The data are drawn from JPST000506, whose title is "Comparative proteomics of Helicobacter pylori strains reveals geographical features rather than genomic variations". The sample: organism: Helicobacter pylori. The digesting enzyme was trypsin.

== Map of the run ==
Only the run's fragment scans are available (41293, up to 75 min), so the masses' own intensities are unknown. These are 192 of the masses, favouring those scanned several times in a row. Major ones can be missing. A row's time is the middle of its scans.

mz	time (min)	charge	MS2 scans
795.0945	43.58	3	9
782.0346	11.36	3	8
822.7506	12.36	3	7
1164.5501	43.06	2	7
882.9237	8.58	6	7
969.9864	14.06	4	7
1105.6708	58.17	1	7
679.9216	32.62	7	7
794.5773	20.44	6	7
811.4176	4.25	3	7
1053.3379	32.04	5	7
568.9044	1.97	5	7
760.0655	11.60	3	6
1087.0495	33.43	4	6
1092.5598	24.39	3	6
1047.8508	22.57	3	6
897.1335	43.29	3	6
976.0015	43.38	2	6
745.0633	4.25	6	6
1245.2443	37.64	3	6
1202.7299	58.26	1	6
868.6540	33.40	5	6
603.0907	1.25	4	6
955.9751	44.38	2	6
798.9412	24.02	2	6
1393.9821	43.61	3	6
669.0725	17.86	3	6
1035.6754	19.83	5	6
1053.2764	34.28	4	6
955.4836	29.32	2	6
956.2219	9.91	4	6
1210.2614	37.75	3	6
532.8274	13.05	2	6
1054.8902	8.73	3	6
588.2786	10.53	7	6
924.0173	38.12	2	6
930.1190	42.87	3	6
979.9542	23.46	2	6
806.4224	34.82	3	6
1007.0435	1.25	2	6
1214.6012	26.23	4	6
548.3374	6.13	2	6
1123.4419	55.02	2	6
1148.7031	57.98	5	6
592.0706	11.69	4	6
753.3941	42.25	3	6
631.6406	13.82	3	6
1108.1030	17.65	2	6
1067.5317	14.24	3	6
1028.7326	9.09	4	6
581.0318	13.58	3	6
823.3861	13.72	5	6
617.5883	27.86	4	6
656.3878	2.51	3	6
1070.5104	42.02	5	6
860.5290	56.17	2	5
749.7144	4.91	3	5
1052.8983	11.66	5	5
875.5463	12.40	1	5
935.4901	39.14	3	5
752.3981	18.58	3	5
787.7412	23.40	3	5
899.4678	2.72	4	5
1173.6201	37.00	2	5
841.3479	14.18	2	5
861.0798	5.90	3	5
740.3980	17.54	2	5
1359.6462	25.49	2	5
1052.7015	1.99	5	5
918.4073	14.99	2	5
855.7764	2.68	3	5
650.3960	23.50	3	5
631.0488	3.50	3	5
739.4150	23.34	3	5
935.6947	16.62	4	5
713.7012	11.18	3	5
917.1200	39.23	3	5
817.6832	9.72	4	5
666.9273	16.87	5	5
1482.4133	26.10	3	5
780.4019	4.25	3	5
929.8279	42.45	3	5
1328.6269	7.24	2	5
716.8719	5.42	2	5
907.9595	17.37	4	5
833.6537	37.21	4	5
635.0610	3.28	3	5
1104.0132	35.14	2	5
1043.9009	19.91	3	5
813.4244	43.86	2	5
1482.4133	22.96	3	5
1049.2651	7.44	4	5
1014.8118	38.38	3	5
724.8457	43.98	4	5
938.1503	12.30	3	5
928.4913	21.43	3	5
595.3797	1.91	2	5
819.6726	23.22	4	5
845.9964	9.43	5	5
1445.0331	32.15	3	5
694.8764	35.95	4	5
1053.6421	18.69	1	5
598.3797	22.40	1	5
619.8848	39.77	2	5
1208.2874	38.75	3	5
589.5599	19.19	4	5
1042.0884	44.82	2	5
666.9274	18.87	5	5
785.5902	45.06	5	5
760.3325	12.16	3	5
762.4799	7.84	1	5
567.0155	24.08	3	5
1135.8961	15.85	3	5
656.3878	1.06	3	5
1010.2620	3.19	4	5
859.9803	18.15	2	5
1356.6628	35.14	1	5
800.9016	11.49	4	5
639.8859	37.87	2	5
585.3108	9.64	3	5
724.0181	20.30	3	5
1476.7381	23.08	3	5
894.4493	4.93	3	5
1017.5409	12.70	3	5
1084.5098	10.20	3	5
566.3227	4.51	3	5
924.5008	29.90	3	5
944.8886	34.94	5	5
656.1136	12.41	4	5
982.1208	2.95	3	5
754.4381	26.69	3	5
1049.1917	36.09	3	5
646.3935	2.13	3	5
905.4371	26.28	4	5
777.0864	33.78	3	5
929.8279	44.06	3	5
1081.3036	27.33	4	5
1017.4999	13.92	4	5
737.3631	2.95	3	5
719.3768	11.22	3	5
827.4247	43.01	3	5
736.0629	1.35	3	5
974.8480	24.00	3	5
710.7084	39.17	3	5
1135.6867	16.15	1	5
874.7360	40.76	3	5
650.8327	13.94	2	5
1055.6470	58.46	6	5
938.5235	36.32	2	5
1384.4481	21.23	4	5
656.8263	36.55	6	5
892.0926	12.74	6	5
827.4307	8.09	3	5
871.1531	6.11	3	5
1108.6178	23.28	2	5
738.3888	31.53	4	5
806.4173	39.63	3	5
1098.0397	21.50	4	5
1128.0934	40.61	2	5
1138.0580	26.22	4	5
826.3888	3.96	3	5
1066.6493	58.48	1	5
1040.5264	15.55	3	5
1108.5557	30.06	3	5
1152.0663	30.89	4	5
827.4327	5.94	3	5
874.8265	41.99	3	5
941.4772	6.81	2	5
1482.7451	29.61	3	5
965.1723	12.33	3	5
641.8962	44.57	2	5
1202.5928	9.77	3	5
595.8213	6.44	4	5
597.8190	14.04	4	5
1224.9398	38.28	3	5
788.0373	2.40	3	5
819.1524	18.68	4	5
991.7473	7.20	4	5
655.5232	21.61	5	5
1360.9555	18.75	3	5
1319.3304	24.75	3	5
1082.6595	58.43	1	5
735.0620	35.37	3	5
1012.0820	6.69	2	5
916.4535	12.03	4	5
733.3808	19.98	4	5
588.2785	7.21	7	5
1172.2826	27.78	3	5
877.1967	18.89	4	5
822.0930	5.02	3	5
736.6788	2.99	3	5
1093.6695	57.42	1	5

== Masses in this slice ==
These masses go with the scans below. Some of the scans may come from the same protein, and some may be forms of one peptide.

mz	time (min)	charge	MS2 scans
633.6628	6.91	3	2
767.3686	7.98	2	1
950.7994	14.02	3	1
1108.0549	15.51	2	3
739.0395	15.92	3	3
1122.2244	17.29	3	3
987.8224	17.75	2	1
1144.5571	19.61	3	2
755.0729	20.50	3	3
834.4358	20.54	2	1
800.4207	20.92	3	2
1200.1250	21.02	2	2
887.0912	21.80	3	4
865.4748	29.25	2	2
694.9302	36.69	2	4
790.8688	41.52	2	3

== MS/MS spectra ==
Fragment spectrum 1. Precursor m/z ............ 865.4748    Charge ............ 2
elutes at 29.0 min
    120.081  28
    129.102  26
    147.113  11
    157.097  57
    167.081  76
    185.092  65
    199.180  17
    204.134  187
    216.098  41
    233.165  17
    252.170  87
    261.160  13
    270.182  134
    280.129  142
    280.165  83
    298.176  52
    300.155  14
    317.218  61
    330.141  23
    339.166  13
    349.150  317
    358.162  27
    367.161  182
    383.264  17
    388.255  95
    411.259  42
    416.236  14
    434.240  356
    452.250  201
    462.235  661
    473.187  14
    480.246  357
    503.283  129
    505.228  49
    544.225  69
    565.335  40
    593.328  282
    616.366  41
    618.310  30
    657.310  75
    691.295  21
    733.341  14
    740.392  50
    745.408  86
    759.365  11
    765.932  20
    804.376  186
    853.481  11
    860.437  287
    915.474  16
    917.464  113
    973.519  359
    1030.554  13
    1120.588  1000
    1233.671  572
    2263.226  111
Best match: QAPSIIFIDEIDAIGK - secure
From: ATP-dependent zinc metalloprotease FtsH (ftsH, P71408)
Assignments:
m/z 1120.59: y(10)
m/z 1233.67: y(11)
m/z 973.52: y(9)
m/z 480.25: b(5)-NH3
m/z 860.44: y(8)
m/z 593.33: b(6)-NH3
m/z 204.13: y(2)
m/z 367.16: b(4)-NH3
m/z 280.13: b(3)-NH3
m/z 503.28: y(5)
m/z 388.26: y(4)
m/z 745.41: y(7)
m/z 280.17: internal-PSI-H2O
m/z 167.08: internal-PS-H2O
m/z 185.09: internal-PS
m/z 317.22: y(3)
m/z 157.10: internal-PS-CO
m/z 298.18: internal-PSI
m/z 740.39: b(7)-NH3
m/z 505.23: internal-FIDE
m/z 411.26: internal-PSII
m/z 616.37: y(6)
m/z 120.08: imm F
m/z 358.16: internal-IDE
m/z 129.10: y(1)-H2O
m/z 233.17: internal-IF-CO
m/z 473.19: internal-DEID
m/z 300.16: internal-IDA
m/z 261.16: internal-IF
m/z 147.11: y(1)
m/z 853.48: b(8)-NH3

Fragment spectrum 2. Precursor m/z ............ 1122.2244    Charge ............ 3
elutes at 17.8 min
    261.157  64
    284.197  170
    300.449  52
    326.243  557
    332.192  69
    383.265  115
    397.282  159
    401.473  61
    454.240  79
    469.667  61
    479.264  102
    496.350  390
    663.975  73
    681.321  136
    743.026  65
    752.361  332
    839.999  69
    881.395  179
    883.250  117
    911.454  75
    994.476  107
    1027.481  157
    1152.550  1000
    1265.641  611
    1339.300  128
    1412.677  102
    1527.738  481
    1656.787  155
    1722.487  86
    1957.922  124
Best match: VILVAPTAGAGDLQTDWEDFLGTLEASDFANK - probable
From: Flavodoxin (fldA, Q9ZK53)
Assignments:
m/z 1152.55: y(11)
m/z 1265.64: y(12)
m/z 326.24: b(3)
m/z 1527.74: y(14)
m/z 496.35: b(5)
m/z 752.36: y(7)
m/z 881.40: y(8)
m/z 284.20: internal-LVA
m/z 397.28: internal-ILVA
m/z 1656.79: y(15)
m/z 681.32: y(6)
m/z 1957.92: y(17)
m/z 994.48: y(9)
m/z 479.26: y(4)
m/z 332.19: y(3)
m/z 261.16: y(2)

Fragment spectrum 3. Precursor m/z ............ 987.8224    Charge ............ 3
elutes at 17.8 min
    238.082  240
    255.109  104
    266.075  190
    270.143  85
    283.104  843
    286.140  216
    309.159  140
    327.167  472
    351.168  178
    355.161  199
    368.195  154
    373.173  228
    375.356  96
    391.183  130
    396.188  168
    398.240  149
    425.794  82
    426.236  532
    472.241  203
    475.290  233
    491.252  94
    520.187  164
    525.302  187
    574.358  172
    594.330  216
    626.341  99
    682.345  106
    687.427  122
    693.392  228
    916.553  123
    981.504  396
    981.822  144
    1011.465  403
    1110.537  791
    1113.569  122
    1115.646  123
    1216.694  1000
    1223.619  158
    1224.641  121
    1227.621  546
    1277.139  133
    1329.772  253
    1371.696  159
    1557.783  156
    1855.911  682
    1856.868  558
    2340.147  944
Best match: QWAKDSLNTYRPNMFQVM(+15.99)LNIGYR - favoured
From: Outer membrane protein (F7209_00405, A0ABD6HGP7), if the peptide is right
Assignments:
m/z 2340.15: b(19)
m/z 1227.62: b(20)^2
m/z 981.50: y(8)
m/z 472.24: b(8)^2
m/z 1557.78: b(13)-NH3
m/z 398.24: internal-LNIG
m/z 981.82: p-H2O^3
m/z 1224.64: y(20)^2
m/z 682.35: b(11)^2
m/z 491.25: y(8)^2

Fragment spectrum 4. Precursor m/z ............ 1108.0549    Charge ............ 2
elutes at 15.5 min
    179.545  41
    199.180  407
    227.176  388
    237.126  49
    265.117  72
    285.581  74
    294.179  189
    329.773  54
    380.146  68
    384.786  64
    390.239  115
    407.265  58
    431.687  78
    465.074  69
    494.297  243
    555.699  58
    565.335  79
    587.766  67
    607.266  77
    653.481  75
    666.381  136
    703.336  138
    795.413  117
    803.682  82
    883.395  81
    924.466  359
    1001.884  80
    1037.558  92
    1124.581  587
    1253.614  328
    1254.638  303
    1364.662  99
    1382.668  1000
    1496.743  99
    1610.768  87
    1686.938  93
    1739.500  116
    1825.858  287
Best match: LIYTDNLEESLEETASLFK - secure
From: DNA polymerase III subunit delta (HG562_06030, A0AAE7P5U6)
Assignments:
m/z 1382.67: y(12)
m/z 1124.58: y(10)
m/z 199.18: a(2)
m/z 227.18: b(2)
m/z 924.47: y(8)
m/z 1253.61: y(11)
m/z 1254.64: y(11) 13C
m/z 1825.86: y(16)
m/z 494.30: y(4)
m/z 294.18: y(2)
m/z 703.34: b(6)-NH3
m/z 666.38: y(6)
m/z 390.24: b(3)
m/z 1364.66: y(12)-H2O
m/z 1037.56: y(9)
m/z 565.34: y(5)
m/z 265.12: internal-YT
m/z 380.15: internal-YTD
m/z 407.27: y(3)
m/z 237.13: internal-YT-CO

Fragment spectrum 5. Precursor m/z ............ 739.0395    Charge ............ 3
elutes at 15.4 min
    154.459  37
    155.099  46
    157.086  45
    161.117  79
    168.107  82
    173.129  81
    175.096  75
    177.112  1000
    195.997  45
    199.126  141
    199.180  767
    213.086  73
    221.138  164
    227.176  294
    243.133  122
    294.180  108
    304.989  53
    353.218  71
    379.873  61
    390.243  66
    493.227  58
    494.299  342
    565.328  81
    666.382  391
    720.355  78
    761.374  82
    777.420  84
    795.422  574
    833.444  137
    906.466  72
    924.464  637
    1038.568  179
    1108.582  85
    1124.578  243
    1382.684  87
The same neutral mass as scan 4, in a different charge state and at about the same time. The peaks in common include scan 4's b(3), y(2), y(4), y(5), y(6), y(8), y(10) and y(12).
Best match: LIYTDNLEESLEETASLFK - secure
From: DNA polymerase III subunit delta (HG562_06030, A0AAE7P5U6)
Assignments:
m/z 199.18: a(2)
m/z 924.46: y(8)
m/z 795.42: y(7)
m/z 666.38: y(6)
m/z 494.30: y(4)
m/z 227.18: b(2)
m/z 1124.58: y(10)
m/z 833.44: b(7)
m/z 243.13: internal-LE
m/z 294.18: y(2)
m/z 1382.68: y(12)
m/z 777.42: y(7)-H2O
m/z 565.33: y(5)
m/z 720.36: b(6)
m/z 906.47: y(8)-H2O
m/z 390.24: b(3)
m/z 493.23: internal-IYTD

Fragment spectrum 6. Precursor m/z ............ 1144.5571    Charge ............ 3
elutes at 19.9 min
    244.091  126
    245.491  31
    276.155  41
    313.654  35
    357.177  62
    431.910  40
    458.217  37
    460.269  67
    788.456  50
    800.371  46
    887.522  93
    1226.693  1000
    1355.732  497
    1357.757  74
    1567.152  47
Best match: N(+0.98)QLTSVGDEGGFAPNFNNNVEPLEVISQAIEK - favoured or NQ(+0.98)LTSVGDEGGFAPNFNNNVEPLEVISQAIEK - outside chance
The doubt is over which residue is modified.
From: a variant or close relative of Enolase (eno, P48285)
Assignments under the best match:
m/z 1226.69: y(11)
m/z 1355.73: y(12)
m/z 244.09: b(2)
m/z 887.52: y(8)
m/z 460.27: y(4)
m/z 357.18: b(3)
m/z 788.46: y(7)
m/z 276.16: y(2)
m/z 458.22: b(4)

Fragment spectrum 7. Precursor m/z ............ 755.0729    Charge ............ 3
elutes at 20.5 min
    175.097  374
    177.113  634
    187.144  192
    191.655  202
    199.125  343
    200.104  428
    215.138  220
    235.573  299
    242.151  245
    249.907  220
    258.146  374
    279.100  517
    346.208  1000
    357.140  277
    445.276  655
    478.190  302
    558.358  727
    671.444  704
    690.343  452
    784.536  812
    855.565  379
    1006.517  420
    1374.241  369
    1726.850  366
Best match: YDAQIVSVDSMAQALLLVAQK - probable
From: Amino acid ABC transporter substrate-binding protein (RGC63_07600, A0AAW9KF51)
Assignments:
m/z 346.21: y(3)
m/z 784.54: y(7)
m/z 558.36: y(5)
m/z 671.44: y(6)
m/z 445.28: y(4)
m/z 279.10: b(2)
m/z 690.34: b(6)
m/z 200.10: internal-AQ
m/z 855.57: y(8)
m/z 258.15: y(2)-NH3
m/z 478.19: b(4)
m/z 242.15: internal-QI

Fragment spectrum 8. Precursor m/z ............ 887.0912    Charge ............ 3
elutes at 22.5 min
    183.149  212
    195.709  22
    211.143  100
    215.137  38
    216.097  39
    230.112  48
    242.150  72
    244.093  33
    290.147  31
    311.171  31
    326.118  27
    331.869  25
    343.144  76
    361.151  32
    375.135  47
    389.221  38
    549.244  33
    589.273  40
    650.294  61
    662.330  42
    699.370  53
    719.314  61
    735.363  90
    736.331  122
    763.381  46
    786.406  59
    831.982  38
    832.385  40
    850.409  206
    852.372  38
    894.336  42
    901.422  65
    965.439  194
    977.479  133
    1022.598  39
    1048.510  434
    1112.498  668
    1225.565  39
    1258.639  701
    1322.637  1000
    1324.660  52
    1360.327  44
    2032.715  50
Best match: ITNEMFIQMTQPIFDSLM(+15.99)NVDR - secure
From: Superficial protein (hps, Q9ZBD3)
Assignments:
m/z 1322.64: y(11)
m/z 1258.64: y(11)-CH4SO
m/z 1112.50: y(9)
m/z 1048.51: y(9)-CH4SO
m/z 183.15: internal-PI-CO
m/z 850.41: y(7)
m/z 965.44: y(8)
m/z 977.48: b(8)
m/z 736.33: b(6)
m/z 211.14: internal-PI
m/z 343.14: internal-QMT-H2O
m/z 242.15: internal-IQ
m/z 650.29: y(5)
m/z 719.31: b(6)-NH3
m/z 786.41: y(7)-CH4SO
m/z 230.11: internal-TQ
m/z 375.14: internal-NEM
m/z 763.38: y(6)
m/z 589.27: b(5)
m/z 832.39: b(7)-NH3
m/z 1225.57: y(10)
m/z 216.10: internal-TN
m/z 215.14: b(2)
m/z 389.22: y(3)
m/z 244.09: internal-NE
m/z 361.15: internal-QMT
m/z 311.17: b(3)-H2O
m/z 290.15: y(2)

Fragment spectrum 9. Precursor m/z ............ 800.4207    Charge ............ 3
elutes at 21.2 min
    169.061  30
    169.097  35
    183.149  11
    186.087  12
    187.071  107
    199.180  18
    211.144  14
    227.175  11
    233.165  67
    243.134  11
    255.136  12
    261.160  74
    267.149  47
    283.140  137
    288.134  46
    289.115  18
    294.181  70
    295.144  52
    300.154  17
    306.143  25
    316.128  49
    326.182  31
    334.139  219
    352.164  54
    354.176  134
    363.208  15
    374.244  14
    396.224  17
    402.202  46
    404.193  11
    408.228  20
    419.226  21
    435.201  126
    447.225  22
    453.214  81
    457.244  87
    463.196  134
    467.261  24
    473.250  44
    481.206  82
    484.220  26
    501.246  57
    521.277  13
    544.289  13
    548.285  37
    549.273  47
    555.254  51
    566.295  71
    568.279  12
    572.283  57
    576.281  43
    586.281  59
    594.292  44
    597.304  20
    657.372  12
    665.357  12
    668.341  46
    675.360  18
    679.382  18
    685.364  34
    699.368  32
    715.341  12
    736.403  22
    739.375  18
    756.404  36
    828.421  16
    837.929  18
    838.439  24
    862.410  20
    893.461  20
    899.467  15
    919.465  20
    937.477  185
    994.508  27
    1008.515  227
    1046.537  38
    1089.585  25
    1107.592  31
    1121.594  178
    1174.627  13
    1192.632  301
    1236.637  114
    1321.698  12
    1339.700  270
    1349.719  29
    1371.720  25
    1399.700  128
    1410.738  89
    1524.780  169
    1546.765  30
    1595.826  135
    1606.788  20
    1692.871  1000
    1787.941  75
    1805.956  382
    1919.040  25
Best match: EGFFILPANAFALAHTIEYFK - secure
From: dCTP deaminase (dcd, Q9ZKD0)
Assignments:
m/z 1692.87: y(15)
m/z 1805.96: y(16)
m/z 1192.63: y(10)
m/z 1339.70: y(11)
m/z 1008.52: y(8)
m/z 334.14: b(3)
m/z 937.48: y(7)
m/z 1121.59: y(9)
m/z 1524.78: y(13)
m/z 283.14: internal-PAN
m/z 1595.83: y(14)
m/z 354.18: internal-PANA
m/z 463.20: b(4)-H2O
m/z 187.07: b(2)
m/z 1410.74: y(12)
m/z 457.24: y(3)
m/z 481.21: b(4)
m/z 453.21: a(4)
m/z 1787.94: y(16)-H2O
m/z 261.16: internal-FI
m/z 566.30: a(5)
m/z 294.18: y(2)
m/z 233.17: internal-FI-CO
m/z 586.28: y(4)
m/z 501.25: internal-PANAF
m/z 572.28: internal-PANAFA
m/z 352.16: internal-GFF
m/z 295.14: internal-FF
m/z 316.13: b(3)-H2O
m/z 267.15: internal-FF-CO
m/z 594.29: b(5)
m/z 576.28: b(5)-H2O
m/z 169.10: internal-PA
m/z 699.37: y(5)
m/z 169.06: b(2)-H2O
m/z 306.14: a(3)
m/z 1919.04: y(17)
m/z 838.44: y(15)-H2O^2 13C
m/z 408.23: internal-FFI
m/z 919.47: y(7)-H2O
m/z 837.93: y(15)-H2O^2
m/z 199.18: internal-IL-CO
m/z 396.22: internal-LPAN
m/z 211.14: internal-LP
m/z 374.24: internal-FIL
m/z 1174.63: y(10)-H2O
m/z 186.09: internal-AN
m/z 568.28: y(4)-H2O
m/z 1321.70: y(11)-H2O
m/z 243.13: internal-IE
m/z 227.18: internal-IL
m/z 183.15: internal-LP-CO
m/z 404.19: internal-ANAF

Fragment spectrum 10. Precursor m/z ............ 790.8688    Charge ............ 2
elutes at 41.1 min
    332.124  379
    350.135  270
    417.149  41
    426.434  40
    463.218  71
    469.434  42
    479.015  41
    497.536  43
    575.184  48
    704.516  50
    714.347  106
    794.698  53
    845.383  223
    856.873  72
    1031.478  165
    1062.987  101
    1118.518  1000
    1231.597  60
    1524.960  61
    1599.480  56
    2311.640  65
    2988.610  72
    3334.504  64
Best match: DSFISSVMGFFSEK - probable
From: Uncharacterized protein (HG562_01950, A0AAE7TS88)
Assignments:
m/z 1118.52: y(10)
m/z 332.12: b(3)-H2O
m/z 350.14: b(3)
m/z 845.38: y(7)
m/z 1031.48: y(9)
m/z 714.35: y(6)
m/z 463.22: b(4)
m/z 1231.60: y(11)

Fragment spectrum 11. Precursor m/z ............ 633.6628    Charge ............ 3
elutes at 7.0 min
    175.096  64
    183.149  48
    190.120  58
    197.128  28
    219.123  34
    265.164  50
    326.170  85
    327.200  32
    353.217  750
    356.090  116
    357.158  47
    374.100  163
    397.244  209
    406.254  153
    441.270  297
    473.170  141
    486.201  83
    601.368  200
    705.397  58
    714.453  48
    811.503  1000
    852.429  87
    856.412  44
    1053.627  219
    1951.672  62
Best match: C(+57.02)TEVC(+57.02)PVEIPLAELIR - probable
From: Iron-sulfur cluster-binding protein (DD776_01115, A0A438W3E0)
Assignments:
m/z 811.50: y(7)
m/z 1053.63: y(9)
m/z 397.24: y(7)-H2O^2
m/z 601.37: y(5)
m/z 406.25: y(7)^2
m/z 326.17: internal-PVE
m/z 486.20: internal-EVC(+57.02)P
m/z 705.40: y(12)^2
m/z 714.45: y(6)
m/z 357.16: internal-VC(+57.02)P
m/z 197.13: internal-PV

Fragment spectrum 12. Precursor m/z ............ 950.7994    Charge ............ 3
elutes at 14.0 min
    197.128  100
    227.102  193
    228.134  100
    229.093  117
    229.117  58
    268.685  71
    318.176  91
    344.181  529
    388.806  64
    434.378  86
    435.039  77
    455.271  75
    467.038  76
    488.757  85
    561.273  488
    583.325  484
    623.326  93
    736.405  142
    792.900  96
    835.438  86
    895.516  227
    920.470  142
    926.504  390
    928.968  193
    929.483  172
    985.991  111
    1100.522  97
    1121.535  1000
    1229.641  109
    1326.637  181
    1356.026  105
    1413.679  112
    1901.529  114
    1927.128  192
Best match: INPNDLPDFDALISGFPC(+57.02)QAFSINGK - uncertain
From: Cytosine-specific methyltransferase (RGC63_06170, A0AAW9KF21), if the peptide is right
Assignments:
m/z 1121.54: y(10)
m/z 561.27: y(10)^2
m/z 736.41: y(7)
m/z 228.13: b(2)
m/z 318.18: y(3)

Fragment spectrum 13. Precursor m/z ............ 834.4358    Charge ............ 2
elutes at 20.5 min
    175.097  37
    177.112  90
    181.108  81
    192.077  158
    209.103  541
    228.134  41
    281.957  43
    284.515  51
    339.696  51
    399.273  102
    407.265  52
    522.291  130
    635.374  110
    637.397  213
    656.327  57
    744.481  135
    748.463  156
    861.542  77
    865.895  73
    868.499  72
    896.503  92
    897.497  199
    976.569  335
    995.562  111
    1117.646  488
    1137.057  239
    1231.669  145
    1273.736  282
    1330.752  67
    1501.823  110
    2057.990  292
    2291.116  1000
Best match: TMGFNPFEFLVLPR - uncertain
From: ABC transporter permease (HGK51_07095, A0ABD7CEK5), if the peptide is right
Assignments:
m/z 1117.65: y(9)
m/z 1231.67: y(10)
m/z 744.48: y(6)

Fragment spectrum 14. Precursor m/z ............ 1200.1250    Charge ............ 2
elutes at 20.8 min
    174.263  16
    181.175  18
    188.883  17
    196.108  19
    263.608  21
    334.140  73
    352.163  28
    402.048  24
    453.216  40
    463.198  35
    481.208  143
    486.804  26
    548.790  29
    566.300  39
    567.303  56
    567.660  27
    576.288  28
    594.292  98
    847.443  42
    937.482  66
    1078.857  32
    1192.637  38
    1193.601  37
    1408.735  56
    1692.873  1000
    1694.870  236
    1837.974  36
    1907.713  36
Same neutral mass as scan 9, at another charge and at about the same time. The peaks in common include that scan's b(3), b(4), b(5), y(7), y(10) and y(15).
Best match: EGFFILPANAFALAHTIEYFK - probable
From: dCTP deaminase (dcd, Q9ZKD0)
Assignments:
m/z 1692.87: y(15)
m/z 481.21: b(4)
m/z 594.29: b(5)
m/z 334.14: b(3)
m/z 937.48: y(7)
m/z 453.22: a(4)
m/z 566.30: a(5)
m/z 1192.64: y(10)
m/z 463.20: b(4)-H2O
m/z 352.16: internal-GFF

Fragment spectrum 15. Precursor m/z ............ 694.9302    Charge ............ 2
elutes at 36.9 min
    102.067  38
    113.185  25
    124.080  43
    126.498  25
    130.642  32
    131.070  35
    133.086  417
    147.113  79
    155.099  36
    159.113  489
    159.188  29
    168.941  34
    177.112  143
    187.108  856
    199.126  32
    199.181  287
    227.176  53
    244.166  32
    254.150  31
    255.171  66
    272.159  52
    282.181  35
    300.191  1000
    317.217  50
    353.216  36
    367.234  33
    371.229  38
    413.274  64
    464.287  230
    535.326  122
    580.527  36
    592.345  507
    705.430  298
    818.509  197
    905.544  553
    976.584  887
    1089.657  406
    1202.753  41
Best match: SVLIASLLGAFGLK - secure
From: DNA repair protein RecN (recN, O25943)
Assignments:
m/z 300.19: b(3)
m/z 976.58: y(10)
m/z 187.11: b(2)
m/z 905.54: y(9)
m/z 592.35: y(6)
m/z 159.11: a(2)
m/z 1089.66: y(11)
m/z 705.43: y(7)
m/z 199.18: internal-LI-CO
m/z 464.29: y(4)
m/z 818.51: y(8)
m/z 535.33: y(5)
m/z 147.11: y(1)
m/z 413.27: b(4)
m/z 227.18: internal-LI
m/z 272.16: internal-IAS
m/z 317.22: y(3)
m/z 1202.75: y(12)
m/z 371.23: internal-SLLG
m/z 353.22: y(7)^2
m/z 282.18: b(3)-H2O
m/z 254.15: internal-IAS-H2O

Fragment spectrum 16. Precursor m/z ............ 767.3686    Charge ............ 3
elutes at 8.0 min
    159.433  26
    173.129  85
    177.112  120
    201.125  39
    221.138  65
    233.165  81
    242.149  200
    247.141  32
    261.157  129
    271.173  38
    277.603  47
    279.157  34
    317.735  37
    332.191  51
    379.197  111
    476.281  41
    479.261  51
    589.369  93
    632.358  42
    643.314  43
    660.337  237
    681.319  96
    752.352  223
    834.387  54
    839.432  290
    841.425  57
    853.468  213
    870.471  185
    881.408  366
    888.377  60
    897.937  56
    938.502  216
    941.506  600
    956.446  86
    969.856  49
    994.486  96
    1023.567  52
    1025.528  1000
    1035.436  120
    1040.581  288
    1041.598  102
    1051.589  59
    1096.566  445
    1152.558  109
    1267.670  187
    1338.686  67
Against scan 2, this peptide measures about 1064.57 Da lighter. The peaks in common include scan 2's y(2), y(3), y(4), y(6), y(7), y(8), y(9) and y(11).
Best match: LQTDWEDFLGTLEASDFANK - probable
From: Flavodoxin (fldA, Q9ZK53)
Assignments:
m/z 881.41: y(8)
m/z 752.35: y(7)
m/z 242.15: b(2)
m/z 261.16: y(2)
m/z 1035.44: b(8)
m/z 1152.56: y(11)
m/z 994.49: y(9)
m/z 681.32: y(6)
m/z 888.38: b(7)
m/z 479.26: y(4)
m/z 332.19: y(3)

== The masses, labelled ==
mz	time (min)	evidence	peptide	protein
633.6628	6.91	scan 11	C(+57.02)TEVC(+57.02)PVEIPLAELIR	Iron-sulfur cluster-binding protein (A0A438W3E0)
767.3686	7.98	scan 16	LQTDWEDFLGTLEASDFANK	fldA
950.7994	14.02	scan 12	INPNDLPDFDALISGFPC(+57.02)QAFSINGK (uncertain)	Cytosine-specific methyltransferase (A0AAW9KF21), if the peptide is right
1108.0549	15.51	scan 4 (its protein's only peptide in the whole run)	LIYTDNLEESLEETASLFK	DNA polymerase III subunit delta (A0AAE7P5U6) (rests on one peptide)
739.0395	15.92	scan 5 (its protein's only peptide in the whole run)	LIYTDNLEESLEETASLFK	DNA polymerase III subunit delta (A0AAE7P5U6) (rests on one peptide)
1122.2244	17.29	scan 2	VILVAPTAGAGDLQTDWEDFLGTLEASDFANK	fldA
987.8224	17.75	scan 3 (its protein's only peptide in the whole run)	QWAKDSLNTYRPNMFQVM(+15.99)LNIGYR (uncertain)	Outer membrane protein (A0ABD6HGP7), if the peptide is right (rests on one peptide)
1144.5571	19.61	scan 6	N(+0.98)QLTSVGDEGGFAPNFNNNVEPLEVISQAIEK (site uncertain)	a variant or close relative of eno
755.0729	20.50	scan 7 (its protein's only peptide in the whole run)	YDAQIVSVDSMAQALLLVAQK	Amino acid ABC transporter substrate-binding protein (A0AAW9KF51) (rests on one peptide)
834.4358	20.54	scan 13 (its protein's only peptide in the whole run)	TMGFNPFEFLVLPR (uncertain)	ABC transporter permease (A0ABD7CEK5), if the peptide is right (rests on one peptide)
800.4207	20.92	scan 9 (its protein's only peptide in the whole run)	EGFFILPANAFALAHTIEYFK	dcd (rests on one peptide)
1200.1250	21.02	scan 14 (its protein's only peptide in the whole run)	EGFFILPANAFALAHTIEYFK	dcd (rests on one peptide)
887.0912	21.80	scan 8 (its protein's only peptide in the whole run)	ITNEMFIQMTQPIFDSLM(+15.99)NVDR	hps (rests on one peptide)
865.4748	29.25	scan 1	QAPSIIFIDEIDAIGK	ftsH
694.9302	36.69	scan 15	SVLIASLLGAFGLK	recN
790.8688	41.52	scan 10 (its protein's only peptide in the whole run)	DSFISSVMGFFSEK	Uncharacterized protein (A0AAE7TS88) (rests on one peptide)

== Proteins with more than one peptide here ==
- Scans 2 and 16: 2 peptides of Flavodoxin (fldA, Q9ZK53). These scans cover residues 48-79 of its 164 residues.